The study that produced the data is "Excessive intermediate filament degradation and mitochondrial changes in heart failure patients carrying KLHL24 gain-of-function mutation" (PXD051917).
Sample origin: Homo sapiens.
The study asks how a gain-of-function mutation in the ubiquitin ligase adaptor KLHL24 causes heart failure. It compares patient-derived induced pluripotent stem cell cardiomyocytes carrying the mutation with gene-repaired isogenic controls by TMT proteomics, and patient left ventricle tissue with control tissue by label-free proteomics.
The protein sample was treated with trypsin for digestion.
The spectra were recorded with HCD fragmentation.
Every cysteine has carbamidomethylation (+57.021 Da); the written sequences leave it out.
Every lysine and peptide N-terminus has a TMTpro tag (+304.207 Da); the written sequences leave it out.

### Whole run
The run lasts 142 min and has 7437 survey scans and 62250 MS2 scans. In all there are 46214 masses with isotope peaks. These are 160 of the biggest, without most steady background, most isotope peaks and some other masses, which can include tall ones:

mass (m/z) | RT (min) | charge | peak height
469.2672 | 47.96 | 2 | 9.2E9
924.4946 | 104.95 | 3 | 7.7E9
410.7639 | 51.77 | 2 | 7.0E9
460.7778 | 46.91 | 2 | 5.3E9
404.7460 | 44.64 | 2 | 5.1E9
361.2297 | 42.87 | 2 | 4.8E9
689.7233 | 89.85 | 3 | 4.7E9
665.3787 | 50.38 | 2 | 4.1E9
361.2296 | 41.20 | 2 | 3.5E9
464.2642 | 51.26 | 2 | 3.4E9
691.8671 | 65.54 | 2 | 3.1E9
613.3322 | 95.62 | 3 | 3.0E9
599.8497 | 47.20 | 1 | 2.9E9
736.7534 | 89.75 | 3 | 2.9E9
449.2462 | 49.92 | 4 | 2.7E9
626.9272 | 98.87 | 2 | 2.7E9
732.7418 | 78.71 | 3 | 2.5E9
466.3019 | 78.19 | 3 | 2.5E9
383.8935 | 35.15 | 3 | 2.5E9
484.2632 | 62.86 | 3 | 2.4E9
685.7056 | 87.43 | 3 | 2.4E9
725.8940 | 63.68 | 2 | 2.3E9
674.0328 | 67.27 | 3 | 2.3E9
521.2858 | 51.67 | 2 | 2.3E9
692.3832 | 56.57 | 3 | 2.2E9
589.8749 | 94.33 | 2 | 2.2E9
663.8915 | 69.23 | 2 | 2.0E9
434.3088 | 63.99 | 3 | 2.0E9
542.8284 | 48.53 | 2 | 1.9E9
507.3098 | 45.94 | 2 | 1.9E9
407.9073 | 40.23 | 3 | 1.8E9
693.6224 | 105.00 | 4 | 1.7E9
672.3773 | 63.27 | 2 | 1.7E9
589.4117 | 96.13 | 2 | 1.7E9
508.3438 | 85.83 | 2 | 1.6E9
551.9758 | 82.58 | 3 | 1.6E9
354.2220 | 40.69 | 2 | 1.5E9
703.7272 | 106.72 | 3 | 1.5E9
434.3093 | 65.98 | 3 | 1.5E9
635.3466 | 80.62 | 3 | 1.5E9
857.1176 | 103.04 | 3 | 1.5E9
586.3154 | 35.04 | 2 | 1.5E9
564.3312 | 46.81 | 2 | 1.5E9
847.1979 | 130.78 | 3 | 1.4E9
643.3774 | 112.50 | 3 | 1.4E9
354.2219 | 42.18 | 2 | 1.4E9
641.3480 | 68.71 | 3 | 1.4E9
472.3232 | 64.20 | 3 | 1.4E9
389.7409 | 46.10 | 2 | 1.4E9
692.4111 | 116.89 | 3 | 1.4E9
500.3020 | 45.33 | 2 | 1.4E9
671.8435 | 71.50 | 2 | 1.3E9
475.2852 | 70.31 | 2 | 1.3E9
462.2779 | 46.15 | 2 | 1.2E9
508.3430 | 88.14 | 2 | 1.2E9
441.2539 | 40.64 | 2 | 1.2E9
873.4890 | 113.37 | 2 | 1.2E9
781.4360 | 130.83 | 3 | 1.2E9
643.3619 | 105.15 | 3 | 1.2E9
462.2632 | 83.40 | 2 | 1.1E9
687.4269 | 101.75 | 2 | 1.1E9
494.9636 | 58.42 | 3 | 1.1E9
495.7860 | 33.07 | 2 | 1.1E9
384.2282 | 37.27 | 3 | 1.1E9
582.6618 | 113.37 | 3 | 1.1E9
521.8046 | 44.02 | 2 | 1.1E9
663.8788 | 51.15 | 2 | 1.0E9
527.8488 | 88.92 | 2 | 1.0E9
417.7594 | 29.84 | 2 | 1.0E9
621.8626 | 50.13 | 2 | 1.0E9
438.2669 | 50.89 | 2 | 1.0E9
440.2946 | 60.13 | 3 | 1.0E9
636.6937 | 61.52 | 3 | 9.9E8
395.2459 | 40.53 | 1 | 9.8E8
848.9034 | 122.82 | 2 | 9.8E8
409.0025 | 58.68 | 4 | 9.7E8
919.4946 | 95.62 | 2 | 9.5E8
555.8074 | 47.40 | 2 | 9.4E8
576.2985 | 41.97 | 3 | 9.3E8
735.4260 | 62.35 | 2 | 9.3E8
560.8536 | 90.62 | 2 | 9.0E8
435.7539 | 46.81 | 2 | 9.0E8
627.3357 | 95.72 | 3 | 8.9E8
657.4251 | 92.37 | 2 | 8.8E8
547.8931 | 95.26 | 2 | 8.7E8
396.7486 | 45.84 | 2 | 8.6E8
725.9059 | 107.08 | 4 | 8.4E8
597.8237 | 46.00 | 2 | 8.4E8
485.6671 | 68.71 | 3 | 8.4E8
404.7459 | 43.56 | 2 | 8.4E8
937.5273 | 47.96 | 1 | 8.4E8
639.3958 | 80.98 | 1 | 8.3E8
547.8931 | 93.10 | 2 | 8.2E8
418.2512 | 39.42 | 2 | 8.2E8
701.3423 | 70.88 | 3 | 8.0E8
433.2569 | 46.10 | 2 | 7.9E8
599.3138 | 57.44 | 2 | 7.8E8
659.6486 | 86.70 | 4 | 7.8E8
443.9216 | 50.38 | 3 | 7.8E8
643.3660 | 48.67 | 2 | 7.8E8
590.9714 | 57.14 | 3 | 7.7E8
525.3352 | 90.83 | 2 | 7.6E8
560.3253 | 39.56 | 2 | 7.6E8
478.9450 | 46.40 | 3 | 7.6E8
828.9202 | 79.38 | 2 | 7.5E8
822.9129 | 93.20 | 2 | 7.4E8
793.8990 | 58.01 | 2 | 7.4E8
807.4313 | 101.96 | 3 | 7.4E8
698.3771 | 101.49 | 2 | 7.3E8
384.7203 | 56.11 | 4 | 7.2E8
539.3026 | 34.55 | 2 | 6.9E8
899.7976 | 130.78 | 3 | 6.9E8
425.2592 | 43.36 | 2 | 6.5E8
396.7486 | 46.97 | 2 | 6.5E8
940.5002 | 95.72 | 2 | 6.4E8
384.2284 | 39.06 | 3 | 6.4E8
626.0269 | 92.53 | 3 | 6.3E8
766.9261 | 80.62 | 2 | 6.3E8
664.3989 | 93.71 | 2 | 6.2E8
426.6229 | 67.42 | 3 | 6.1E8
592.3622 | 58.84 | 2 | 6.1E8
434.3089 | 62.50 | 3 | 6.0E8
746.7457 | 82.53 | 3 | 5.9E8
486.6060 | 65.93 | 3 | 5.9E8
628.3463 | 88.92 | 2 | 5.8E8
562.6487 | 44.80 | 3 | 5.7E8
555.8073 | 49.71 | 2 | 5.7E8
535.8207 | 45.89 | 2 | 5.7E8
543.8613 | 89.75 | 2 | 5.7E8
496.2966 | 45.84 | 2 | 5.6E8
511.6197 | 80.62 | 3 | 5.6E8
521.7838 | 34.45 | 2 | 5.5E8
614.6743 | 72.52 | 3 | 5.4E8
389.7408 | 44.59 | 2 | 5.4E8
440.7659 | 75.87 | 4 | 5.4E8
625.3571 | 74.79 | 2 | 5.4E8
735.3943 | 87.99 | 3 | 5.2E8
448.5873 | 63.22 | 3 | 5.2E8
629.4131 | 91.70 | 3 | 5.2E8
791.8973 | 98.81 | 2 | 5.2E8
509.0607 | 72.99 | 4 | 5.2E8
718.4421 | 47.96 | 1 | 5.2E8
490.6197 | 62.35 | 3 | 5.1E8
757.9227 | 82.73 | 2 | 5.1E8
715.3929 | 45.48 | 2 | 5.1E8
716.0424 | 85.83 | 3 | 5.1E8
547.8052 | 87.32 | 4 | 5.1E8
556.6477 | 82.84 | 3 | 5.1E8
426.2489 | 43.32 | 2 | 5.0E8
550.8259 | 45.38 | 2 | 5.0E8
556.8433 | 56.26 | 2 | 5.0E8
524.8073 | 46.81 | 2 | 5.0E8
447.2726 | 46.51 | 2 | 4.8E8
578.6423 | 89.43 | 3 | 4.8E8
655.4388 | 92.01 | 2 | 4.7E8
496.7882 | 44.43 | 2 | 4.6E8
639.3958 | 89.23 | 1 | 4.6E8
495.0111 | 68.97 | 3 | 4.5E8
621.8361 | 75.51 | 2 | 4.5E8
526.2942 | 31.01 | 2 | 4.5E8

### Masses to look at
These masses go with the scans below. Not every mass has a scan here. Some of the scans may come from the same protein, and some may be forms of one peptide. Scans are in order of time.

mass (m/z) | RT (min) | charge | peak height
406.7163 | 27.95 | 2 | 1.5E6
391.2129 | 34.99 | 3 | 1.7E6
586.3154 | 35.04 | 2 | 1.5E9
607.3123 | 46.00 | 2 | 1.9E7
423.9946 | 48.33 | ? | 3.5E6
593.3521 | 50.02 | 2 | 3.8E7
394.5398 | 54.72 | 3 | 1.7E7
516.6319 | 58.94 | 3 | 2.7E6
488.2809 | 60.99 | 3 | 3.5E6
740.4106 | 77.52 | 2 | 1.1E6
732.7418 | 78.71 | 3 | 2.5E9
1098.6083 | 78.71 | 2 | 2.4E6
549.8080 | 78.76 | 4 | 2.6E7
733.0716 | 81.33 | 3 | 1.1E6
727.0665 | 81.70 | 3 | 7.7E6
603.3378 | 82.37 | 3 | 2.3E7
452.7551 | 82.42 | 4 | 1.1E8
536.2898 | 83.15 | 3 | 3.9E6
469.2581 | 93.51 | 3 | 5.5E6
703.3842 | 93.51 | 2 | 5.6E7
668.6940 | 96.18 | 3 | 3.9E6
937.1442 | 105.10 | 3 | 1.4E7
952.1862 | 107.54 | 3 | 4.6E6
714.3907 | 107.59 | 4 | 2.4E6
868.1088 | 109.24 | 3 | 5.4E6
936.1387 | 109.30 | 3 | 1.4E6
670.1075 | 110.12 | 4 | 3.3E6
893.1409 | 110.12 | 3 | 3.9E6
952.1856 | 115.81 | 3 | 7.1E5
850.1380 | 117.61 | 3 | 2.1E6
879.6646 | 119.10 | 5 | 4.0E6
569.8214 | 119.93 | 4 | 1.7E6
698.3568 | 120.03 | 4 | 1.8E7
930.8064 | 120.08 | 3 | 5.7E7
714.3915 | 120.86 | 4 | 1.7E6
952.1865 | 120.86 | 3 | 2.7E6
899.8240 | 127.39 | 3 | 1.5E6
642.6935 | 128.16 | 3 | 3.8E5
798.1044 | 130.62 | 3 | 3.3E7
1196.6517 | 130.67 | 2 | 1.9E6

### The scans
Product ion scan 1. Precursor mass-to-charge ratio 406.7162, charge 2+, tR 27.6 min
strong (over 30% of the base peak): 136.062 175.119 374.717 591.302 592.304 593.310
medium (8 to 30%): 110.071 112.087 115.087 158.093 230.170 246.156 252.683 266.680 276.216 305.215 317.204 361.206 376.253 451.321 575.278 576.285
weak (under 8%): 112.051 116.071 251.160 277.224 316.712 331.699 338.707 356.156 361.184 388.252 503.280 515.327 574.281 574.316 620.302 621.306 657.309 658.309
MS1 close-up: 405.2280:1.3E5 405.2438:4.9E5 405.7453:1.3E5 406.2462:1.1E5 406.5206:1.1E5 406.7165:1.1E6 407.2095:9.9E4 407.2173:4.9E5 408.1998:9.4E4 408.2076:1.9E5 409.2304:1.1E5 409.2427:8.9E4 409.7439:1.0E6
Interpreted peaks: no ion series assigned
Peptide call: not identified

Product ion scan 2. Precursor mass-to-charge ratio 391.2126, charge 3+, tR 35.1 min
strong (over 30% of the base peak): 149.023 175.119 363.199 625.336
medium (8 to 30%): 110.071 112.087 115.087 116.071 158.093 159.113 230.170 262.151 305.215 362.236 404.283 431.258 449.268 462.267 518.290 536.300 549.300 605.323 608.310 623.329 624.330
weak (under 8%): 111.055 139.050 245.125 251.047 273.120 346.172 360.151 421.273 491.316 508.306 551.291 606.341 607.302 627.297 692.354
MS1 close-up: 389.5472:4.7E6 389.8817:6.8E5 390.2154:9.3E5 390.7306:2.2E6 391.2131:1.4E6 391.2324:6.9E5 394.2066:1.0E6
Interpreted peaks: 112.087 is R-NH3 immonium; 158.093 is y1-NH3; 175.119 is y1; 245.125 is y2-NH3; 262.151 is y2; 305.215 is intact tag; 346.172 is y3-NH3; 362.236 is b1; 363.199 is y3; 421.273 is a2; 431.258 is b2-H2O; 449.268 is b2; 462.267 is y4; 508.306 is a3; 518.290 is b3-H2O; 536.300 is b3; 549.300 is y5; 605.323 is b4-H2O; 623.329 is b4; 692.354 is b5-H2O
Peptide call: GSSSSVTSR
How sure: 99%
From: Desmin (DES, P17661)

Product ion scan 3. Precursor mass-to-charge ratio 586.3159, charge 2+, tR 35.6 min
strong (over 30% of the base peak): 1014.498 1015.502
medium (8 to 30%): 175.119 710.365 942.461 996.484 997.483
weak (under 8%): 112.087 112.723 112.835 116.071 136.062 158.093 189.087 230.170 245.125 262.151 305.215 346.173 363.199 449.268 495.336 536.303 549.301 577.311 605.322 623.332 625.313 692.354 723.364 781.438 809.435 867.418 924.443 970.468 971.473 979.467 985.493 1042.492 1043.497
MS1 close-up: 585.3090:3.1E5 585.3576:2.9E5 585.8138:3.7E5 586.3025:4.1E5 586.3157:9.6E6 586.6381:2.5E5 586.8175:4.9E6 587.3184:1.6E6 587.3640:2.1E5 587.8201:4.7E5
Same neutral mass as scan 2, in a different charge state and at about the same time. Recurring here: scan 2's b2, b3, b4, y1, y2, y3 and y5.
Interpreted peaks: 112.087 is R-NH3 immonium; 158.093 is y1-NH3; 175.119 is y1; 245.125 is y2-NH3; 262.151 is y2; 305.215 is intact tag; 346.173 is y3-NH3; 363.199 is y3; 449.268 is b2; 536.303 is b3; 549.301 is y5; 577.311 is precursor-H2O^2+; 605.322 is b4-H2O; 623.332 is b4; 692.354 is b5-H2O; 710.365 is b5; 723.364 is y7; 781.438 is a6; 809.435 is b6
Peptide call: GSSSSVTSR
How sure: 99%
From: Desmin (DES, P17661)

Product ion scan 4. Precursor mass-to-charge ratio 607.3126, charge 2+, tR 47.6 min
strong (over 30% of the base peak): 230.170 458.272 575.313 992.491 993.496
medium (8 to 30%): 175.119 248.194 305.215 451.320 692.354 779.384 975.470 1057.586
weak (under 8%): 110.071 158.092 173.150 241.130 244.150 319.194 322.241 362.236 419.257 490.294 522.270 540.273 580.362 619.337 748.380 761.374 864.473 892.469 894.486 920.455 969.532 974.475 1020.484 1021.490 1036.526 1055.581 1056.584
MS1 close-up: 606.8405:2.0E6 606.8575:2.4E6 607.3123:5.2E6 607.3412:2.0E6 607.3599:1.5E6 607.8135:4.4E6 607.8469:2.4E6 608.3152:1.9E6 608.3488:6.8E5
Interpreted peaks: 158.092 is y1-NH3; 175.119 is y1; 305.215 is intact tag; 362.236 is b1; 458.272 is y4-CH4SO; 522.270 is y4; 575.313 is precursor-CH4SO^2+; 692.354 is b4; 761.374 is b5-H2O; 779.384 is b5; 864.473 is a6; 892.469 is b6; 1021.490 is b7-H2O
Peptide call: GTNDSLM[Oxidation]R
How sure: 99%
From: Desmin (DES, P17661)

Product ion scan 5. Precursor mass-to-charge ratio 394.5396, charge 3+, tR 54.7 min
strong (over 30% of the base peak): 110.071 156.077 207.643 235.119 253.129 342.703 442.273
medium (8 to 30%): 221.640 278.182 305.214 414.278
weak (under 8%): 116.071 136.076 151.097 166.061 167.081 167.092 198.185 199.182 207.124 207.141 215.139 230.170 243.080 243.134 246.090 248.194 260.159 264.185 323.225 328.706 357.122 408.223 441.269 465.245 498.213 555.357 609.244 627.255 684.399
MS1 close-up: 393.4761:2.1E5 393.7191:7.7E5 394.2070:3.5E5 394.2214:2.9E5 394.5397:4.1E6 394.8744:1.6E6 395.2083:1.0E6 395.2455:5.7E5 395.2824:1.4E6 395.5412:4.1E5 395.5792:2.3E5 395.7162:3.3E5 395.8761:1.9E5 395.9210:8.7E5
Interpreted peaks: 110.071 is H immonium; 156.077 is y1; 215.139 is internal LE-CO; 221.640 is b1^2+; 235.119 is y2-H2O; 243.134 is internal LE; 246.090 is internal MN; 253.129 is y2; 278.182 is b2^2+; 305.214 is intact tag; 342.703 is b3^2+; 408.223 is b4^2+; 414.278 is a1; 442.273 is b1; 465.245 is b5^2+; 498.213 is y4; 555.357 is b2; 609.244 is y5-H2O; 627.255 is y5; 684.399 is b3
Peptide call: HLEMNPH
How sure: 98%
From: ATP-dependent RNA helicase A (DHX9, Q08211)

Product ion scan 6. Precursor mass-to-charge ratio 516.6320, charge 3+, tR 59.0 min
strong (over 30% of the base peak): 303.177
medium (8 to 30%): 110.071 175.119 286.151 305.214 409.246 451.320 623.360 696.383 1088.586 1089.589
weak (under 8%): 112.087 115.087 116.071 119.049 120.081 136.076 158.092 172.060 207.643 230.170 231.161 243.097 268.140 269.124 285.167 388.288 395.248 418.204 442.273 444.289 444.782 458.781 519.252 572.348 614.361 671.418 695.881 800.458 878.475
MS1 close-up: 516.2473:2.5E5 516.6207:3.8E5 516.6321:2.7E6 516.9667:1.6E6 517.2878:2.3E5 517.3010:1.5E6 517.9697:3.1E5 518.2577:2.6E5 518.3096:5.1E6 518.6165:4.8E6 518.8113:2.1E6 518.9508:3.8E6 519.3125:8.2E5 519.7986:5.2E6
Interpreted peaks: 112.087 is R-NH3 immonium; 158.092 is y1-NH3; 175.119 is y1; 231.161 is b1^2+; 285.167 is y2-H2O; 286.151 is y2-NH3; 303.177 is y2; 305.214 is intact tag; 409.246 is b4^2+; 418.204 is y3; 458.781 is b5^2+; 519.252 is y4; 572.348 is b2-NH3; 623.360 is b8^2+; 671.418 is b3-NH3; 800.458 is b4-NH3
Peptide call: RQVEVLTN[Deamidated]QR
How sure: 99%
From: Desmin (DES, P17661)

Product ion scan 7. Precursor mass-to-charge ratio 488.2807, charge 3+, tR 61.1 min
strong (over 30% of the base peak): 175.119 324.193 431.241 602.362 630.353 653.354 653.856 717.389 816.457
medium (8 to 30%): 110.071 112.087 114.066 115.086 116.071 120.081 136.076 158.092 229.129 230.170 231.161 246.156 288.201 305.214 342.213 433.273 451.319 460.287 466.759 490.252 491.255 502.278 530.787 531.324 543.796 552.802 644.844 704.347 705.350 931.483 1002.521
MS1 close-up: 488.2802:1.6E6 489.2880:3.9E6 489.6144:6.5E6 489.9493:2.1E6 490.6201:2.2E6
Interpreted peaks: 112.087 is R-NH3 immonium; 158.092 is y1-NH3; 175.119 is y1; 229.129 is y2-NH3; 231.161 is b1^2+; 246.156 is y2; 305.214 is intact tag; 324.193 is b3^2+; 342.213 is y3-NH3; 431.241 is b5^2+; 460.287 is y4; 466.759 is b6^2+; 502.278 is b7^2+; 531.324 is y5; 543.796 is b8-H2O^2+; 552.802 is b8^2+; 602.362 is y6; 630.353 is b3-NH3; 717.389 is y7; 816.457 is y8; 931.483 is y9; 1002.521 is y10
Peptide call: RADVDAATLAR
How sure: 99%
From: Desmin (DES, P17661)

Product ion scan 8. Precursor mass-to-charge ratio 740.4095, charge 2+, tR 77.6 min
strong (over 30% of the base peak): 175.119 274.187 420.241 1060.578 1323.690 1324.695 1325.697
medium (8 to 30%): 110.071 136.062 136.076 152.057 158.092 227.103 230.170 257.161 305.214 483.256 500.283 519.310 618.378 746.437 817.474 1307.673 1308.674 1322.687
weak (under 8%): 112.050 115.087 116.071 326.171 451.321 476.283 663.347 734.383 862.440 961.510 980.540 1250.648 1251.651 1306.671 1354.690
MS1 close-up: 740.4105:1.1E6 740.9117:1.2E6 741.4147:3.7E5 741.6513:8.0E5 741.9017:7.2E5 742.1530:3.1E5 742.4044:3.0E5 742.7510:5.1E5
Interpreted peaks: 136.076 is Y immonium; 158.092 is y1-NH3; 175.119 is y1; 227.103 is internal PE; 257.161 is y2-NH3; 274.187 is y2; 305.214 is intact tag; 326.171 is internal PEV; 420.241 is b1; 483.256 is y4-NH3; 500.283 is y4; 519.310 is b2; 618.378 is b3; 663.347 is y5; 734.383 is y6; 746.437 is b4; 817.474 is b5; 862.440 is y7; 961.510 is y8; 980.540 is b6; 1060.578 is y9
Peptide call: DVVQAYPEVR
How sure: 99%
From: ATP-dependent RNA helicase A (DHX9, Q08211)

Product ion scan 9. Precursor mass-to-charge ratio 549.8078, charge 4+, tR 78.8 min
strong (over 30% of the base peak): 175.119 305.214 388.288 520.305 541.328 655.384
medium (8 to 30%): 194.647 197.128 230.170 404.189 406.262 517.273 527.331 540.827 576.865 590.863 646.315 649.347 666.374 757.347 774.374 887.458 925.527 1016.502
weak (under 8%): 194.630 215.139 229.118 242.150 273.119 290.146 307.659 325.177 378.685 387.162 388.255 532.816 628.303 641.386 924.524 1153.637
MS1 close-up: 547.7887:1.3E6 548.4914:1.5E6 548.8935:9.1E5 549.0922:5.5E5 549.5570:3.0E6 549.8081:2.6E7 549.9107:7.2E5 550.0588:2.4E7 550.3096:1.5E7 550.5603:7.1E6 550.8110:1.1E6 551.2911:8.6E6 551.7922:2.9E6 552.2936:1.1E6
Interpreted peaks: 175.119 is y1; 229.118 is internal VE; 242.150 is internal LQ; 273.119 is y2-NH3; 290.146 is y2; 305.214 is intact tag; 378.685 is y6-H2O^2+; 387.162 is y3-NH3; 404.189 is y3; 406.262 is b1; 517.273 is y4; 520.305 is b2; 532.816 is b4-NH3^2+; 541.328 is b4^2+; 590.863 is b5^2+; 628.303 is y5-H2O; 646.315 is y5; 649.347 is b3; 655.384 is b6^2+; 757.347 is y6-NH3; 774.374 is y6; 887.458 is y7; 1016.502 is y8
Peptide call: TNEKVELQELNDR
How sure: 99%
From: Desmin (DES, P17661) (or a close relative)

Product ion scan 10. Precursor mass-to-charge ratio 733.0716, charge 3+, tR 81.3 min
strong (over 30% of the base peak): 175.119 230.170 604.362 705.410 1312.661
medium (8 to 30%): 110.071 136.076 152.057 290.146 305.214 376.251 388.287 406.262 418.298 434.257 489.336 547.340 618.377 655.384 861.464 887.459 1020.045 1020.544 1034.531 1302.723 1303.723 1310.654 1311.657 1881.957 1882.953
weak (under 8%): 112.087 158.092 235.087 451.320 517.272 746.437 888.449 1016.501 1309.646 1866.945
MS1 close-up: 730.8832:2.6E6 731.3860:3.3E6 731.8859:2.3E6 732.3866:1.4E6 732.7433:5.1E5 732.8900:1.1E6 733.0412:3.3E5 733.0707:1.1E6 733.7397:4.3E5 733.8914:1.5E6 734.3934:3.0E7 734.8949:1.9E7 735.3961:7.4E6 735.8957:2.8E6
Against scan 9, the neutral mass is about 0.99 Da heavier. The peaks in common include that scan's b1, y1, y2, y4, y7 and y8.
Interpreted peaks: 112.087 is R-NH3 immonium; 158.092 is y1-NH3; 175.119 is y1; 290.146 is y2; 305.214 is intact tag; 406.262 is b1; 517.272 is y4; 887.459 is y7; 1016.501 is y8
Peptide call: TN[Deamidated]EKVELQELNDR
How sure: 55%
Alternatives: TNEKVELQELNDR as its M+1 isotope - 15%; other - 30%
From: Desmin (DES, P17661) (or a close relative), if the peptide is right

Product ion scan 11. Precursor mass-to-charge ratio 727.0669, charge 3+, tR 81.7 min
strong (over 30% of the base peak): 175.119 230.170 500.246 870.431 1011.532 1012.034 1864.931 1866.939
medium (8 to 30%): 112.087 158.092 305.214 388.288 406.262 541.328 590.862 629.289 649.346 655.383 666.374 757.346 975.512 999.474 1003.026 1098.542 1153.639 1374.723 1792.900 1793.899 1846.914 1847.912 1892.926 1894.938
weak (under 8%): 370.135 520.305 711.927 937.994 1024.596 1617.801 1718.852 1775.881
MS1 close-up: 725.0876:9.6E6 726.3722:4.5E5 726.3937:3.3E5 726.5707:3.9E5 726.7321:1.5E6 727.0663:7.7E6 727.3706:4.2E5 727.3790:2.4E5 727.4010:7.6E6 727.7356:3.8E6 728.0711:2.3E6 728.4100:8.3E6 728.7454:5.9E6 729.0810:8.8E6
Compared with scan 9, the neutral mass is about 17.02 Da lighter. Recurring here: scan 9's b1, b2, b3, b4^2+, b5^2+, b6^2+ and y1. Shifted by that mass: scan 9's y4 to 500.246, y5 to 629.289, y6 to 757.346, y7 to 870.431, y8 to 999.474.
Interpreted peaks: 112.087 is R-NH3 immonium; 158.092 is y1-NH3; 175.119 is y1; 305.214 is intact tag; 370.135 is y3-NH3; 406.262 is b1; 500.246 is y4; 520.305 is b2; 541.328 is b4^2+; 590.862 is b5^2+; 629.289 is y5; 649.346 is b3; 655.383 is b6^2+; 711.927 is b7^2+; 757.346 is y6; 870.431 is y7; 999.474 is y8; 1098.542 is y9
Peptide call: TNEKVELQELN[Ammonia-loss]DR
How sure: 75%
Alternatives: other - 25%
From: Desmin (DES, P17661) (or a close relative), if the peptide is right

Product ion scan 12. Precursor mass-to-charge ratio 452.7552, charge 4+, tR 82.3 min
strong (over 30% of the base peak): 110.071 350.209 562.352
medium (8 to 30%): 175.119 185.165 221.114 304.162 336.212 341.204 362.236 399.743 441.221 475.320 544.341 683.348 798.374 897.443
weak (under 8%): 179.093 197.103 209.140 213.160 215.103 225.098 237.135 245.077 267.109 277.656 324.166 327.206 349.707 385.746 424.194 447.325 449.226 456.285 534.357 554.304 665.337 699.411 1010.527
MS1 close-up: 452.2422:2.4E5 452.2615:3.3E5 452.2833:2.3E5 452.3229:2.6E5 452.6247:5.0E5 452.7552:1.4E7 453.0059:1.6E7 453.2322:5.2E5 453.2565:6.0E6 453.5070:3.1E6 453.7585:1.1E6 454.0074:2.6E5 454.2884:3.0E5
Interpreted peaks: 110.071 is H immonium; 175.119 is y1; 185.165 is internal VI-CO; 197.103 is internal SH-CO; 209.140 is internal HV-CO; 213.160 is internal VI; 215.103 is internal VD; 221.114 is y3^2+; 225.098 is internal SH; 237.135 is internal HV; 245.077 is internal DE; 267.109 is internal HE; 277.656 is y4^2+; 304.162 is y2; 324.166 is internal SHV; 341.204 is b4-H2O^2+; 350.209 is b4^2+; 362.236 is b1; 399.743 is b5^2+; 424.194 is y3-NH3; 441.221 is y3; 447.325 is a2; 449.226 is y7^2+; 456.285 is b6^2+; 475.320 is b2; 534.357 is a3; 544.341 is b3-H2O; 554.304 is y4; 562.352 is b3; 665.337 is y5-H2O; 683.348 is y5; 699.411 is b4; 798.374 is y6; 897.443 is y7; 1010.527 is y8
Peptide call: GISHVIVDEIHER
How sure: 99%
From: ATP-dependent RNA helicase A (DHX9, Q08211)

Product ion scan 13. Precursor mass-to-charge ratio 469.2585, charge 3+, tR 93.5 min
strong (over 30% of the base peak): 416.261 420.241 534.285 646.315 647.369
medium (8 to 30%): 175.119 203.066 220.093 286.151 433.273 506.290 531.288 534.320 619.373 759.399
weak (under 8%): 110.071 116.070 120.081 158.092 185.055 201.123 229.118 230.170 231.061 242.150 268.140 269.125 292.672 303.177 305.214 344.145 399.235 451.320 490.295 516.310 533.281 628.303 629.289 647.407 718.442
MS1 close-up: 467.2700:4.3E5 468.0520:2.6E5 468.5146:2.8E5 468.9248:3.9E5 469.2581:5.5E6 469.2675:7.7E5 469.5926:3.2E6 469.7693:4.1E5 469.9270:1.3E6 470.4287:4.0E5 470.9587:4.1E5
Interpreted peaks: 158.092 is y1-NH3; 175.119 is y1; 201.123 is internal LD-CO; 203.066 is internal DD-CO; 229.118 is internal LD; 231.061 is internal DD; 242.150 is internal LQ; 286.151 is y2-NH3; 303.177 is y2; 305.214 is intact tag; 344.145 is internal LDD; 399.235 is y3-NH3; 416.261 is y3; 420.241 is b1; 506.290 is a2; 531.288 is y4; 534.285 is b2; 619.373 is a3; 628.303 is y5-H2O; 629.289 is y5-NH3; 646.315 is y5; 647.369 is b3; 759.399 is y6
Peptide call: DNLLDDLQR
How sure: 99%
From: Desmin (DES, P17661)

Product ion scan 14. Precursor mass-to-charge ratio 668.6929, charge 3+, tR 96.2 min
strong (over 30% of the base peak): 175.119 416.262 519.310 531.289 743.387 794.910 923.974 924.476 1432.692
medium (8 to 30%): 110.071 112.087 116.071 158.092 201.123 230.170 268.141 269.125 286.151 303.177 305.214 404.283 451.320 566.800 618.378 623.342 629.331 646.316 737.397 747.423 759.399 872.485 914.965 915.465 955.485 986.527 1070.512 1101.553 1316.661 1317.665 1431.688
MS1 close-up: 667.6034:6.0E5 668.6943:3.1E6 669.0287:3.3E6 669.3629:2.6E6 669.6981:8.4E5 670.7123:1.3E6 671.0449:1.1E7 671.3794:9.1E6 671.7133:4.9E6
Against scan 13, this peptide measures about 598.30 Da heavier. Shared peaks include scan 13's y1, y2, y3, y4, y5 and y6.
Interpreted peaks: 112.087 is R-NH3 immonium; 158.092 is y1-NH3; 175.119 is y1; 286.151 is y2-NH3; 303.177 is y2; 305.214 is intact tag; 404.283 is b1; 416.262 is y3; 519.310 is b2; 531.289 is y4; 566.800 is b7^2+; 618.378 is b3; 623.342 is b8^2+; 629.331 is y10^2+; 646.316 is y5; 737.397 is b10^2+; 743.387 is y12^2+; 747.423 is b4; 759.399 is y6; 794.910 is b11^2+; 872.485 is y7; 986.527 is y8; 1101.553 is y9
Peptide call: VDVERDNLLDDLQR
How sure: 99%
From: Desmin (DES, P17661)

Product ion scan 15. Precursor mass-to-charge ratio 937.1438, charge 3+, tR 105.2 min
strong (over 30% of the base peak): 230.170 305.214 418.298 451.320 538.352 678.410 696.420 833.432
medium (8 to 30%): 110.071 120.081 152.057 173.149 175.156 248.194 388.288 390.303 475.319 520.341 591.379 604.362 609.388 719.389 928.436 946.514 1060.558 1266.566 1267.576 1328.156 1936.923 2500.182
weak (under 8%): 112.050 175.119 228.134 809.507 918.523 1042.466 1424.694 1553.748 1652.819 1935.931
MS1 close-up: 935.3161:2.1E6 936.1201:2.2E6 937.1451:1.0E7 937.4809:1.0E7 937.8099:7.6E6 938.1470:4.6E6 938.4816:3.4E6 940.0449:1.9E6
Interpreted peaks: no ion series assigned
Peptide call: no reliable match

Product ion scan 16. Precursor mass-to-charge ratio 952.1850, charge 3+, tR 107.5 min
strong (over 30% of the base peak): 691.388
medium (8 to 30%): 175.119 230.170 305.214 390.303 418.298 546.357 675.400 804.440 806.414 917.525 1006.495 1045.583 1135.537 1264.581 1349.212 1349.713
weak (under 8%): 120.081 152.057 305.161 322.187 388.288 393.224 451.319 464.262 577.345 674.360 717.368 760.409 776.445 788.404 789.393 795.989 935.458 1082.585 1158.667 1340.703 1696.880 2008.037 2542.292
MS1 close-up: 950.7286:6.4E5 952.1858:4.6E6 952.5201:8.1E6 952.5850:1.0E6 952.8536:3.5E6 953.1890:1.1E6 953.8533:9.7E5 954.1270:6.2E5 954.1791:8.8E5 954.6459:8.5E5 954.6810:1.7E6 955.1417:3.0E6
Interpreted peaks: 120.081 is F immonium; 175.119 is y1; 305.161 is y2-NH3; 305.214 is intact tag; 322.187 is y2; 390.303 is a1; 393.224 is y3; 418.298 is b1; 464.262 is y4; 546.357 is b2; 577.345 is y5; 674.360 is y6-NH3; 675.400 is b3; 691.388 is y6; 776.445 is a4; 789.393 is y7-NH3; 795.989 is b8^2+; 804.440 is b4; 806.414 is y7; 917.525 is b5; 935.458 is y8; 1006.495 is y9; 1045.583 is b6; 1082.585 is b13^2+; 1135.537 is y10; 1158.667 is b7; 1264.581 is y11; 1696.880 is y12
Peptide call: LQEEIQLKEEAEN[Deamidated]NLAAFR
How sure: 99%
From: Desmin (DES, P17661)

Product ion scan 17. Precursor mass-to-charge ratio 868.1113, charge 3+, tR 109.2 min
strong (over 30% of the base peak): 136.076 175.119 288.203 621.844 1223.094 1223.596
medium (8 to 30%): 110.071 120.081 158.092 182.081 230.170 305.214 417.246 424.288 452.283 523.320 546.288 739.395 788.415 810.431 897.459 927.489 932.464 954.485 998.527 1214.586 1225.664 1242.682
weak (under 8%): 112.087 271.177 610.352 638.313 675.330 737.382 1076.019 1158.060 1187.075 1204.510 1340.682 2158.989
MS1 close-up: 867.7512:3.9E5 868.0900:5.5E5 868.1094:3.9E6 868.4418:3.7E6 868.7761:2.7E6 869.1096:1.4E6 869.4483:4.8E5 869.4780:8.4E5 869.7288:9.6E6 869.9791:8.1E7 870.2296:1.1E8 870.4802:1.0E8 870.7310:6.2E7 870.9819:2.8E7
Interpreted peaks: 112.087 is R-NH3 immonium; 120.081 is F immonium; 136.076 is Y immonium; 158.092 is y1-NH3; 175.119 is y1; 271.177 is y2-NH3; 288.203 is y2; 305.214 is intact tag; 417.246 is y3; 424.288 is a1; 452.283 is b1; 523.320 is b2; 546.288 is y4; 610.352 is b3; 621.844 is y10^2+; 675.330 is y5; 739.395 is b4; 788.415 is y6; 810.431 is b5; 897.459 is b6; 927.489 is y7-NH3; 932.464 is y16^2+; 954.485 is b7; 998.527 is y8-NH3; 1076.019 is y19^2+; 1158.060 is b18^2+; 1225.664 is y10-NH3; 1242.682 is y10; 1340.682 is y11-NH3
Peptide call: FASEASGYQDNIARLEEEIR
How sure: 99%
From: Desmin (DES, P17661)

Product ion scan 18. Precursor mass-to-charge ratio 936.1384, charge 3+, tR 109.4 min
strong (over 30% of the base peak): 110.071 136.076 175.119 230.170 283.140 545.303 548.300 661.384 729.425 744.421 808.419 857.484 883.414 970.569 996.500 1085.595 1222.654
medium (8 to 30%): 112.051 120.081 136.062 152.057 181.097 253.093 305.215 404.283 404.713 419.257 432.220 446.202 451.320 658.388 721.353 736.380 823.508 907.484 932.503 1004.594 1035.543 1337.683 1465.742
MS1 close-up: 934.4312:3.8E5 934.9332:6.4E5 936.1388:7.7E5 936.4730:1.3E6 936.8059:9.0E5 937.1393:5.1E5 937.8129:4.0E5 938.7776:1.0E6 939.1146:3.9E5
Interpreted peaks: 110.071 is H immonium; 136.076 is Y immonium; 175.119 is y1; 253.093 is internal DH; 305.215 is intact tag; 419.257 is b1; 432.220 is y3; 545.303 is y4; 548.300 is b2; 658.388 is y5; 661.384 is b3; 729.425 is y6; 744.421 is b4-CH4SO; 808.419 is b4; 857.484 is y7; 907.484 is b5-CH4SO; 970.569 is y8; 1035.543 is b6-CH4SO; 1085.595 is y9; 1222.654 is y10; 1337.683 is y11; 1465.742 is y12
Peptide call: NELM[Oxidation]YQLEQDHDLQAILQER
How sure: 99%
From: ATP-dependent RNA helicase A (DHX9, Q08211)

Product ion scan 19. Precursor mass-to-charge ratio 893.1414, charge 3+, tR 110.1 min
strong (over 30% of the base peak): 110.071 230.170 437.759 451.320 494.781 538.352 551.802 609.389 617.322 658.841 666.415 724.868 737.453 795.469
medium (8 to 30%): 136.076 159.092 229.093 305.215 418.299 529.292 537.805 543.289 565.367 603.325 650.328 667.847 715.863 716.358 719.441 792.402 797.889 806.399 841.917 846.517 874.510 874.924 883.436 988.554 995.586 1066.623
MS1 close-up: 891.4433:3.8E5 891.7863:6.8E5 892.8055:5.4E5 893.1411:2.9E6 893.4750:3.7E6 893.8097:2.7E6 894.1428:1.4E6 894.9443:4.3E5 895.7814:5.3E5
Interpreted peaks: 110.071 is H immonium; 136.076 is Y immonium; 159.092 is W immonium; 229.093 is internal NN; 305.215 is intact tag; 418.299 is b1; 437.759 is b5^2+; 451.320 is y1; 494.781 is b6^2+; 538.352 is y2; 543.289 is b7-NH3^2+; 551.802 is b7^2+; 565.367 is b2; 609.389 is y3; 617.322 is b8^2+; 658.841 is b9-H2O^2+; 666.415 is b3; 667.847 is b9^2+; 715.863 is b10-H2O^2+; 716.358 is b10-NH3^2+; 719.441 is b4-H2O; 724.868 is b10^2+; 737.453 is b4; 795.469 is y4; 797.889 is b11-NH3^2+; 806.399 is b11^2+; 841.917 is b12^2+; 846.517 is a5; 874.510 is b5; 883.436 is b13-H2O^2+; 988.554 is b6; 995.586 is y6; 1066.623 is y7
Peptide call: LFTAHNNMTNYATVWASK
How sure: 99%
From: ATP-dependent RNA helicase A (DHX9, Q08211)

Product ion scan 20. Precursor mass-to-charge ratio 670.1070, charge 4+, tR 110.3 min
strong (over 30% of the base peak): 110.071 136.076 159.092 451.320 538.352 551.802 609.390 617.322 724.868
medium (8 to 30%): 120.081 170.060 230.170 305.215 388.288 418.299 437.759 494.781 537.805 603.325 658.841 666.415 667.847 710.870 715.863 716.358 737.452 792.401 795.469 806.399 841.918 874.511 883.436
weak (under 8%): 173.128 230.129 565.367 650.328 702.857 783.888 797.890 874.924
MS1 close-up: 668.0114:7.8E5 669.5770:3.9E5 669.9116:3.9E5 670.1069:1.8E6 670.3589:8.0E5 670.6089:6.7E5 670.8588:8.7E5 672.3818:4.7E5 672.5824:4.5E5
The same neutral mass as scan 19, in a different charge state and at about the same time. The peaks in common include that scan's b9^2+, b10^2+, b11^2+, b12^2+, y1, y2, y3 and y4.
Interpreted peaks: 110.071 is H immonium; 120.081 is F immonium; 136.076 is Y immonium; 159.092 is W immonium; 305.215 is intact tag; 418.299 is b1; 437.759 is b5^2+; 451.320 is y1; 494.781 is b6^2+; 538.352 is y2; 551.802 is b7^2+; 565.367 is b2; 609.390 is y3; 617.322 is b8^2+; 658.841 is b9-H2O^2+; 666.415 is b3; 667.847 is b9^2+; 715.863 is b10-H2O^2+; 716.358 is b10-NH3^2+; 724.868 is b10^2+; 737.452 is b4; 795.469 is y4; 797.890 is b11-NH3^2+; 806.399 is b11^2+; 841.918 is b12^2+; 874.511 is b5; 883.436 is b13-H2O^2+
Peptide call: LFTAHNNMTNYATVWASK
How sure: 99%
From: ATP-dependent RNA helicase A (DHX9, Q08211)

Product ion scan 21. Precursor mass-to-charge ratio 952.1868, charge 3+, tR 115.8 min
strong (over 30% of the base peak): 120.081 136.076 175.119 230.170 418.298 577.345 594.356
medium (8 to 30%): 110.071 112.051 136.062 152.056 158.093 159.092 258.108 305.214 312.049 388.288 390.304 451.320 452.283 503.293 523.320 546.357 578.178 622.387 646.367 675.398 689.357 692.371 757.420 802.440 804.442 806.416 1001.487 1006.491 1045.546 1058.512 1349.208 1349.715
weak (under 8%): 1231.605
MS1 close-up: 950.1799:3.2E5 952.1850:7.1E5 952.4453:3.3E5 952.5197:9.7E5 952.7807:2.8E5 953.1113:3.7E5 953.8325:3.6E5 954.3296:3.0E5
The same precursor as scan 16, but 8 min later. A modification may sit on another residue here, which would move the fragments between the two sites. Recurring here: scan 16's b1, b2, b3, b4, y1, y5, y7 and y9.
Interpreted peaks: 120.081 is F immonium; 158.093 is y1-NH3; 175.119 is y1; 258.108 is internal QE; 305.214 is intact tag; 390.304 is a1; 418.298 is b1; 546.357 is b2; 577.345 is y5; 675.398 is b3; 692.371 is y6; 804.442 is b4; 806.416 is y7; 1006.491 is y9
Peptide call: LQEEIQLKEEAENN[Deamidated]LAAFR
How sure: 98%
From: Desmin (DES, P17661)

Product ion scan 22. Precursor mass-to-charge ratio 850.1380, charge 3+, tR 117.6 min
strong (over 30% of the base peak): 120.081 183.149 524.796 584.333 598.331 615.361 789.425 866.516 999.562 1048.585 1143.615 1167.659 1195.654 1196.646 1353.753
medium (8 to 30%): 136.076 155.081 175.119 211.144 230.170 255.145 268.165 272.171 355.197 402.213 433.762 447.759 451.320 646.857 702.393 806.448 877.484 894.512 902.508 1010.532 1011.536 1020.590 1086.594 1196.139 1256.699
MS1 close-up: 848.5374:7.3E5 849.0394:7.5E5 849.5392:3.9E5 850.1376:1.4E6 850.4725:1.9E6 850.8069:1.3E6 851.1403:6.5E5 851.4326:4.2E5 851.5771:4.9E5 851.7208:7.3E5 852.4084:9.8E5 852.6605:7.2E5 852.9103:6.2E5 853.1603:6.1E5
Interpreted peaks: 120.081 is F immonium; 155.081 is internal PG; 175.119 is y1; 183.149 is internal PL-CO; 211.144 is internal PL; 255.145 is y2-NH3; 268.165 is internal PLG; 272.171 is y2; 355.197 is internal PLGS; 402.213 is y3-NH3; 447.759 is b6^2+; 524.796 is b8^2+; 598.331 is b9^2+; 615.361 is y5; 646.857 is b10^2+; 702.393 is y6; 789.425 is y7; 806.448 is b5-NH3; 866.516 is a6; 877.484 is b6-NH3; 894.512 is b6; 902.508 is y8; 999.562 is y9; 1020.590 is a8; 1048.585 is b8; 1086.594 is y10; 1143.615 is y11; 1167.659 is a9; 1195.654 is b9; 1256.699 is y12; 1353.753 is y13
Peptide call: RTFGGAPGFPLGSPLSSPVFPR
How sure: 99%
From: Desmin (DES, P17661)

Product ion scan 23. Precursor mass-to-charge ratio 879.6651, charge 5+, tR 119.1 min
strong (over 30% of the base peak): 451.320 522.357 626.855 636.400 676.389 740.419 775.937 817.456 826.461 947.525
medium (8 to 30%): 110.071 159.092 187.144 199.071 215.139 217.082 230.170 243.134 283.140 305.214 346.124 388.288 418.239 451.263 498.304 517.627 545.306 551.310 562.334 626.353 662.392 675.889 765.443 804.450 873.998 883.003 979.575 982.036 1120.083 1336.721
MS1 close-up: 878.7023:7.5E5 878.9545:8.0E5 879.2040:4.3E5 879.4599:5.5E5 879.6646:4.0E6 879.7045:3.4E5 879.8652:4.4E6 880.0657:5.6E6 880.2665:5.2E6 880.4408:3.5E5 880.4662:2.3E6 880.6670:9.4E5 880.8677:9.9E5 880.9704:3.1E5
Interpreted peaks: 110.071 is H immonium; 159.092 is W immonium; 187.144 is internal TL-CO; 199.071 is internal ES-H2O; 215.139 is internal TL; 217.082 is internal ES; 243.134 is internal LE; 305.214 is intact tag; 346.124 is internal ESE; 451.320 is y1; 498.304 is b3^2+; 522.357 is y2; 562.334 is b4^2+; 626.855 is b5^2+; 636.400 is y3; 676.389 is b6^2+; 740.419 is b7^2+; 765.443 is y4; 775.937 is b8^2+; 817.456 is b9-H2O^2+; 826.461 is b9^2+; 873.998 is b10-H2O^2+; 883.003 is b10^2+; 947.525 is b11^2+; 979.575 is y6; 982.036 is b12-H2O^2+; 1120.083 is b14^2+; 1336.721 is y9
Peptide call: KEEQEVQATLESEEVDLNAGLHGNWTLENAK
How sure: 99%
From: ATP-dependent RNA helicase A (DHX9, Q08211)

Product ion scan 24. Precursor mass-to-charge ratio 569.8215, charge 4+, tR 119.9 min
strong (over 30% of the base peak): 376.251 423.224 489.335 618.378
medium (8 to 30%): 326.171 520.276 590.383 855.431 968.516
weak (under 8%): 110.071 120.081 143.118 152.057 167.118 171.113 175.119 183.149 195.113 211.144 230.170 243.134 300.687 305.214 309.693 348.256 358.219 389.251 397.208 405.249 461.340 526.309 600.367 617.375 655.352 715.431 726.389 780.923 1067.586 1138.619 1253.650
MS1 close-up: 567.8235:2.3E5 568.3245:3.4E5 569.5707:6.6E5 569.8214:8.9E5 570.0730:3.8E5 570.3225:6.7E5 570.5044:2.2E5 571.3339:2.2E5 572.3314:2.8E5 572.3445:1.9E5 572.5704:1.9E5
Interpreted peaks: 110.071 is H immonium; 143.118 is internal AV-CO; 167.118 is internal PP-CO; 171.113 is internal AV; 175.119 is y1; 183.149 is internal PL-CO; 195.113 is internal PP; 211.144 is internal PL; 243.134 is internal IE; 305.214 is intact tag; 326.171 is internal PLD; 348.256 is a1; 376.251 is b1; 389.251 is y3; 397.208 is internal PLDA; 405.249 is internal PPPL; 423.224 is internal PPLD; 461.340 is a2; 489.335 is b2; 520.276 is internal PPPLD; 526.309 is y4; 590.383 is a3; 600.367 is b3-H2O; 618.378 is b3; 655.352 is y5; 715.431 is b4; 726.389 is y6; 780.923 is y14^2+; 855.431 is y7; 968.516 is y8; 1067.586 is y9; 1138.619 is y10; 1253.650 is y11
Peptide call: AIEPPPLDAVIEAEHTLR as its M+1 isotope
How sure: 99%
From: ATP-dependent RNA helicase A (DHX9, Q08211)

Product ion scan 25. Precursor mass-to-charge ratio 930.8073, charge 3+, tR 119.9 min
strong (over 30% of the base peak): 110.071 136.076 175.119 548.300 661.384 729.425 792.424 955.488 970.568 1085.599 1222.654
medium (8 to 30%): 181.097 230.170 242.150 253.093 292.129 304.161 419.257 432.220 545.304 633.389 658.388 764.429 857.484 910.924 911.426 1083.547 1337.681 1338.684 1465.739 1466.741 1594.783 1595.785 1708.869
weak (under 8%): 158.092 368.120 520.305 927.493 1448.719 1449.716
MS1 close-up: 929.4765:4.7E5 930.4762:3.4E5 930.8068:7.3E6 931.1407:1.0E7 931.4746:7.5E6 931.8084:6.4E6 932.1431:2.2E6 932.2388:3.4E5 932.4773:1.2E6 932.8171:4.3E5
Relative to scan 18, this peptide measures about 15.99 Da lighter. Shared peaks include scan 18's y5, y6, y7, y8, y9, y10, y11 and y12. Shifted by that mass: scan 18's b4 to 792.424.
Interpreted peaks: 110.071 is H immonium; 136.076 is Y immonium; 158.092 is y1-NH3; 175.119 is y1; 242.150 is internal QL; 253.093 is internal DH; 292.129 is internal YQ; 304.161 is y2; 368.120 is internal DHD; 419.257 is b1; 432.220 is y3; 520.305 is a2; 545.304 is y4; 548.300 is b2; 633.389 is a3; 658.388 is y5; 661.384 is b3; 729.425 is y6; 764.429 is a4; 792.424 is b4; 857.484 is y7; 910.924 is b12^2+; 911.426 is b12^2+ M+1; 927.493 is a5; 955.488 is b5; 970.568 is y8; 1083.547 is b6; 1085.599 is y9; 1222.654 is y10; 1337.681 is y11; 1338.684 is y11 M+1; 1448.719 is y12-NH3; 1449.716 is y12-NH3 M+1; 1465.739 is y12; 1466.741 is y12 M+1; 1594.783 is y13; 1595.785 is y13 M+1
Peptide call: NELMYQLEQDHDLQAILQER
How sure: 99%
From: ATP-dependent RNA helicase A (DHX9, Q08211)

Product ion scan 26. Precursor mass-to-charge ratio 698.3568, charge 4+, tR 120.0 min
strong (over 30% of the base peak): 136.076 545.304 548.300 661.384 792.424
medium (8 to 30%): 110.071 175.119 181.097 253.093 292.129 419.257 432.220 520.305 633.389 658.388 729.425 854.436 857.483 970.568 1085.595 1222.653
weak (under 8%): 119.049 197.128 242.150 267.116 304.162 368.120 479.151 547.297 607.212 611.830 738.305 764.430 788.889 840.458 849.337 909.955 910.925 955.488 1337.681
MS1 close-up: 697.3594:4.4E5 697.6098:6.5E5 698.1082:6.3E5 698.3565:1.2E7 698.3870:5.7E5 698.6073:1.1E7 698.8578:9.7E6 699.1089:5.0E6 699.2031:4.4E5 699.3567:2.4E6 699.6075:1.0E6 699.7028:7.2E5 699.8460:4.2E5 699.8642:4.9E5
Same neutral mass as scan 25, in a different charge state and at about the same time. The peaks in common include that scan's y4, y5, y6, y7, y8, y9, y10 and y11.
Interpreted peaks: 110.071 is H immonium; 136.076 is Y immonium; 175.119 is y1; 242.150 is internal QL; 253.093 is internal DH; 292.129 is internal YQ; 304.162 is y2; 368.120 is internal DHD; 419.257 is b1; 432.220 is y3; 520.305 is a2; 545.304 is y4; 548.300 is b2; 611.830 is y10^2+; 633.389 is a3; 658.388 is y5; 661.384 is b3; 729.425 is y6; 764.430 is a4; 788.889 is y13-H2O^2+; 792.424 is b4; 840.458 is y7-NH3; 854.436 is y14^2+; 857.483 is y7; 909.955 is y15-NH3^2+; 910.925 is b12^2+; 955.488 is b5; 970.568 is y8; 1085.595 is y9; 1222.653 is y10; 1337.681 is y11
Peptide call: NELMYQLEQDHDLQAILQER
How sure: 99%
From: ATP-dependent RNA helicase A (DHX9, Q08211)

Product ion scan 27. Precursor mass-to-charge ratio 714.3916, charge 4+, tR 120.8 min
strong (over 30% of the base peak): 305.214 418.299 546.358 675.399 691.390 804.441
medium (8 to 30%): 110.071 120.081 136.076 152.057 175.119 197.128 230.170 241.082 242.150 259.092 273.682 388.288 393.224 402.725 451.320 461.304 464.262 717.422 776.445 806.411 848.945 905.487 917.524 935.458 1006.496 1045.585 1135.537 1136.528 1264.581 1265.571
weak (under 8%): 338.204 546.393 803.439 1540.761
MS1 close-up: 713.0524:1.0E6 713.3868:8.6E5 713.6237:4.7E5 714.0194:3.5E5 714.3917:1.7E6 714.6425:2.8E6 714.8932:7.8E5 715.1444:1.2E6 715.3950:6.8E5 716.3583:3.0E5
The same neutral mass as scan 21, at another charge, but 5 min later. A modification may sit on another residue here, which would move the fragments between the two sites. Recurring here: scan 21's b1, b2, b3, b4, y1, y7 and y9.
Interpreted peaks: 120.081 is F immonium; 175.119 is y1; 241.082 is internal EE-H2O; 242.150 is internal IQ; 259.092 is internal EE; 305.214 is intact tag; 393.224 is y3; 418.299 is b1; 464.262 is y4; 546.358 is b2; 546.393 is internal LK; 675.399 is b3; 691.390 is y6; 776.445 is a4; 804.441 is b4; 806.411 is y7; 848.945 is y12^2+; 905.487 is y13^2+; 917.524 is b5; 935.458 is y8; 1006.496 is y9; 1045.585 is b6; 1135.537 is y10; 1264.581 is y11
Peptide call: LQEEIQLKEEAEN[Deamidated]NLAAFR
How sure: 98%
From: Desmin (DES, P17661)

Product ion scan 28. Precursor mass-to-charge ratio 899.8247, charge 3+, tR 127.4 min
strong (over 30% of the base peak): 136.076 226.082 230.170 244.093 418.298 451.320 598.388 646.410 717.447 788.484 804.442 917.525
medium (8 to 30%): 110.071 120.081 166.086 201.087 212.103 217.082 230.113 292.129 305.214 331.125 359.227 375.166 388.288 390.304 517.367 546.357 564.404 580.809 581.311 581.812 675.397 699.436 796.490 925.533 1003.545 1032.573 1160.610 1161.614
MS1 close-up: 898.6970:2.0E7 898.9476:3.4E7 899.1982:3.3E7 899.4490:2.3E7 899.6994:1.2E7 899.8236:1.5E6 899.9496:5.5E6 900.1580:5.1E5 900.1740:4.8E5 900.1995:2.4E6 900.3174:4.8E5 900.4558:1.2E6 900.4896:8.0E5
Compared with scan 16, this peptide measures about 157.08 Da lighter. Shared peaks include scan 16's b1, b2, b3, b4 and b5.
Interpreted peaks: 120.081 is F immonium; 166.086 is y1; 305.214 is intact tag; 390.304 is a1; 418.298 is b1; 546.357 is b2; 675.397 is b3; 804.442 is b4; 917.525 is b5
Peptide call: LQEEIQLKEEAENNLAAF
How sure: 90%
From: Desmin (DES, P17661)

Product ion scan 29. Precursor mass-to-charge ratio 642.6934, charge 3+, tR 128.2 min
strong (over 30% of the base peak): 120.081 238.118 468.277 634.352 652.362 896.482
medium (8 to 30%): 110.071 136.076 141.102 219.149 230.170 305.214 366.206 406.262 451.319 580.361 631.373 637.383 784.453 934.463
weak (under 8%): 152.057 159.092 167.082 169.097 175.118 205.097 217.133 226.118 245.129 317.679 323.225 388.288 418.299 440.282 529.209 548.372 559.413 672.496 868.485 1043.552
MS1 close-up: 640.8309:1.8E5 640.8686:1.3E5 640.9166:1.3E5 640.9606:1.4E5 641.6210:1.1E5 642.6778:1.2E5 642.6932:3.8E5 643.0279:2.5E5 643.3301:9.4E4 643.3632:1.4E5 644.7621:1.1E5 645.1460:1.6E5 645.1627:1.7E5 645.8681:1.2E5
Interpreted peaks: 120.081 is F immonium; 136.076 is Y immonium; 205.097 is internal FG; 217.133 is internal PF-CO; 245.129 is internal PF; 305.214 is intact tag; 440.282 is a1; 451.319 is y1; 468.277 is b1; 580.361 is y2; 634.352 is b3-H2O; 637.383 is y3; 652.362 is b3; 784.453 is y4; 868.485 is a5; 896.482 is b5; 1043.552 is b6
Peptide call: YPSPFFVFGEK
How sure: 99%
From: ATP-dependent RNA helicase A (DHX9, Q08211)

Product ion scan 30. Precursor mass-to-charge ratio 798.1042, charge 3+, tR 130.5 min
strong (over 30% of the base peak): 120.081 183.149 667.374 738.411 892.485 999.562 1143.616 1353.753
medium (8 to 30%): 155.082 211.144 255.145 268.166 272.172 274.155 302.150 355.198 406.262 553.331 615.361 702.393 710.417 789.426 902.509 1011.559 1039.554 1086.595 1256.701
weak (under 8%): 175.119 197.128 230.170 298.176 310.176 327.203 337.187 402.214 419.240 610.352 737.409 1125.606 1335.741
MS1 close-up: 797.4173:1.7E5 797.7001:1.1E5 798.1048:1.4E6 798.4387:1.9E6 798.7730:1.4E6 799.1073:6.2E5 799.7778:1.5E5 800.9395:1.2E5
Compared with scan 22, this peptide measures about 156.10 Da lighter. Shared peaks include that scan's y6, y7, y8, y9, y10, y11, y12 and y13. Shifted by that mass: scan 22's b6 to 738.411 (b5 here), b8 to 892.485 (b7 here), b9 to 1039.554 (b8 here).
Interpreted peaks: 120.081 is F immonium; 155.082 is internal PG; 175.119 is y1; 183.149 is internal PL-CO; 197.128 is internal PV; 211.144 is internal PL; 255.145 is y2-NH3; 268.166 is internal PLG; 272.172 is y2; 298.176 is internal SPL; 302.150 is internal PGF; 355.198 is internal PLGS; 402.214 is y3-NH3; 406.262 is b1; 419.240 is y3; 553.331 is b2; 610.352 is b3; 615.361 is y5; 667.374 is b4; 702.393 is y6; 710.417 is a5; 738.411 is b5; 789.426 is y7; 892.485 is b7; 902.509 is y8; 999.562 is y9; 1011.559 is a8; 1039.554 is b8; 1086.595 is y10; 1125.606 is y11-H2O; 1143.616 is y11; 1256.701 is y12; 1335.741 is y13-H2O; 1353.753 is y13
Peptide call: TFGGAPGFPLGSPLSSPVFPR
How sure: 99%
From: Desmin (DES, P17661)

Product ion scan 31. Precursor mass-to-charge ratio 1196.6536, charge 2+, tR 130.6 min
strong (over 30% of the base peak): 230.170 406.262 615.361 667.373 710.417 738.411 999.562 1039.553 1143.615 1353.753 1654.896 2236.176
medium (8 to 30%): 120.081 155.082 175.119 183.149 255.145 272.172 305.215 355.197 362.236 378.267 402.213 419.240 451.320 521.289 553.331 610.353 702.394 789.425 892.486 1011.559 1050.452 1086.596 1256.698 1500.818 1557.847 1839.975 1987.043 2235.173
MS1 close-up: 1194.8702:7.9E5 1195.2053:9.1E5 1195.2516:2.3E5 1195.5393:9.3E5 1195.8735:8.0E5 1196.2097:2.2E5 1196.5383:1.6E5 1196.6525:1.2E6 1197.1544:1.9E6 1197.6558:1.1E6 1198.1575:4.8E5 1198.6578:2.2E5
Same neutral mass as scan 30, in a different charge state and at about the same time. Recurring here: that scan's y5, y6, y7, y9, y10, y11, y12 and y13.
Interpreted peaks: 120.081 is F immonium; 155.082 is internal PG; 175.119 is y1; 255.145 is y2-NH3; 272.172 is y2; 305.215 is intact tag; 355.197 is internal PLGS; 378.267 is a1; 402.213 is y3-NH3; 406.262 is b1; 419.240 is y3; 553.331 is b2; 610.353 is b3; 615.361 is y5; 667.373 is b4; 702.394 is y6; 710.417 is a5; 738.411 is b5; 789.425 is y7; 892.486 is b7; 999.562 is y9; 1011.559 is a8; 1039.553 is b8; 1086.596 is y10; 1143.615 is y11; 1256.698 is y12; 1353.753 is y13; 1500.818 is y14; 1557.847 is y15; 1654.896 is y16; 1839.975 is y19; 1987.043 is y20
Peptide call: TFGGAPGFPLGSPLSSPVFPR
How sure: 99%
From: Desmin (DES, P17661)

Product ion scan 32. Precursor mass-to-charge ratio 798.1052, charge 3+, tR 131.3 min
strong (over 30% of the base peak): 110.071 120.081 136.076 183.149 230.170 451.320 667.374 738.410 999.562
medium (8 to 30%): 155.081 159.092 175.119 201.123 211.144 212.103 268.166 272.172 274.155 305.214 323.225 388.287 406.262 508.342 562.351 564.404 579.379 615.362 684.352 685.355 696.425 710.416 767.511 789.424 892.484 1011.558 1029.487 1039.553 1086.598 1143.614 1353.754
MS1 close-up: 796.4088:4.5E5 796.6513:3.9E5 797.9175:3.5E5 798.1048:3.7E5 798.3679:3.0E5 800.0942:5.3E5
Same neutral mass as scan 31, in a different charge state. Shared peaks include that scan's y1, y2, y5, y7, y9, y10, y11 and y13.
Interpreted peaks: 120.081 is F immonium; 155.081 is internal PG; 175.119 is y1; 183.149 is internal PL-CO; 201.123 is internal LS; 211.144 is internal PL; 268.166 is internal PLG; 272.172 is y2; 305.214 is intact tag; 406.262 is b1; 615.362 is y5; 667.374 is b4; 710.416 is a5; 738.410 is b5; 789.424 is y7; 892.484 is b7; 999.562 is y9; 1011.558 is a8; 1039.553 is b8; 1086.598 is y10; 1143.614 is y11; 1353.754 is y13
Peptide call: TFGGAPGFPLGSPLSSPVFPR
How sure: 99%
From: Desmin (DES, P17661)

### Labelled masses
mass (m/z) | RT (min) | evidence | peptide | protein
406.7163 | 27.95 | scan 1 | no label | -
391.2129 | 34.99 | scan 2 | GSSSSVTSR | DES
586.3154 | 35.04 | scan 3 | GSSSSVTSR | DES
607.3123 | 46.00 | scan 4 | GTNDSLM[Oxidation]R | DES
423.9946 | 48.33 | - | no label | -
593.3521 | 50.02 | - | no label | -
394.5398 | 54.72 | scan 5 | HLEMNPH | DHX9
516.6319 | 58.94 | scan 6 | RQVEVLTN[Deamidated]QR | DES
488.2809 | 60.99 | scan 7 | RADVDAATLAR | DES
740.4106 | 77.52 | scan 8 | DVVQAYPEVR | DHX9
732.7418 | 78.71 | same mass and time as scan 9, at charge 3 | TNEKVELQELNDR | DES (or a close relative)
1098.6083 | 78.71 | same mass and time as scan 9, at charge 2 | TNEKVELQELNDR | DES (or a close relative)
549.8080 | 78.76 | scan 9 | TNEKVELQELNDR | DES (or a close relative)
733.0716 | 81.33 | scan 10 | TN[Deamidated]EKVELQELNDR (uncertain) | DES (or a close relative), if the peptide is right
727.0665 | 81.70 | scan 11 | TNEKVELQELN[Ammonia-loss]DR (uncertain) | DES (or a close relative), if the peptide is right
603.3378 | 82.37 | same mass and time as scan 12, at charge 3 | GISHVIVDEIHER | DHX9
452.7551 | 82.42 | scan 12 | GISHVIVDEIHER | DHX9
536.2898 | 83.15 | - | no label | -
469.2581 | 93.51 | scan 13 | DNLLDDLQR | DES
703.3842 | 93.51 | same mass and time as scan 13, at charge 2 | DNLLDDLQR | DES
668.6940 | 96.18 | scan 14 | VDVERDNLLDDLQR | DES
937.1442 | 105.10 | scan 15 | no label | -
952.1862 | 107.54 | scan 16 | LQEEIQLKEEAEN[Deamidated]NLAAFR | DES
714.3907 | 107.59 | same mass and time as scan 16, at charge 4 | LQEEIQLKEEAEN[Deamidated]NLAAFR | DES
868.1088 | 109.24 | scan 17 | FASEASGYQDNIARLEEEIR | DES
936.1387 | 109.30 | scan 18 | NELM[Oxidation]YQLEQDHDLQAILQER | DHX9
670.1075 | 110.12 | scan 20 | LFTAHNNMTNYATVWASK | DHX9
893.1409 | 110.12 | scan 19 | LFTAHNNMTNYATVWASK | DHX9
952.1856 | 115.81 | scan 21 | LQEEIQLKEEAENN[Deamidated]LAAFR | DES
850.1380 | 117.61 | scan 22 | RTFGGAPGFPLGSPLSSPVFPR | DES
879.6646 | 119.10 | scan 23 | KEEQEVQATLESEEVDLNAGLHGNWTLENAK | DHX9
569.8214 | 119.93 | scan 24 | AIEPPPLDAVIEAEHTLR as its M+1 isotope | DHX9
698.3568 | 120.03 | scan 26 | NELMYQLEQDHDLQAILQER | DHX9
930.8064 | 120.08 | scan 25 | NELMYQLEQDHDLQAILQER | DHX9
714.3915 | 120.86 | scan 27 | LQEEIQLKEEAEN[Deamidated]NLAAFR | DES
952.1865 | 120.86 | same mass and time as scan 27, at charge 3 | LQEEIQLKEEAEN[Deamidated]NLAAFR | DES
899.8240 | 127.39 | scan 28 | LQEEIQLKEEAENNLAAF | DES
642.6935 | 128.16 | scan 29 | YPSPFFVFGEK | DHX9
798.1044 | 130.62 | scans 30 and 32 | TFGGAPGFPLGSPLSSPVFPR | DES
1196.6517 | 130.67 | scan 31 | TFGGAPGFPLGSPLSSPVFPR | DES

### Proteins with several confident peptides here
- Scans 2, 3, 4, 6, 7, 9, 13, 14, 16, 17, 21, 22, 27, 28, 30, 31 and 32: 12 peptides of Desmin (DES, P17661). These scans cover residues 16-37, 44-52, 106-118, 164-173, 176-189, 194-222, 340-347 and 356-375 of its 470 residues. 1 of the peptides could also come from a close relative. Scans 10 and 11 may belong here too.
- Scans 5, 8, 12, 18, 19, 20, 23, 24, 25, 26 and 29: 8 peptides of ATP-dependent RNA helicase A (DHX9, Q08211). These scans cover residues 152-182, 366-385, 504-516, 529-538, 669-675, 738-755, 820-837 and 1038-1048 of its 1270 residues.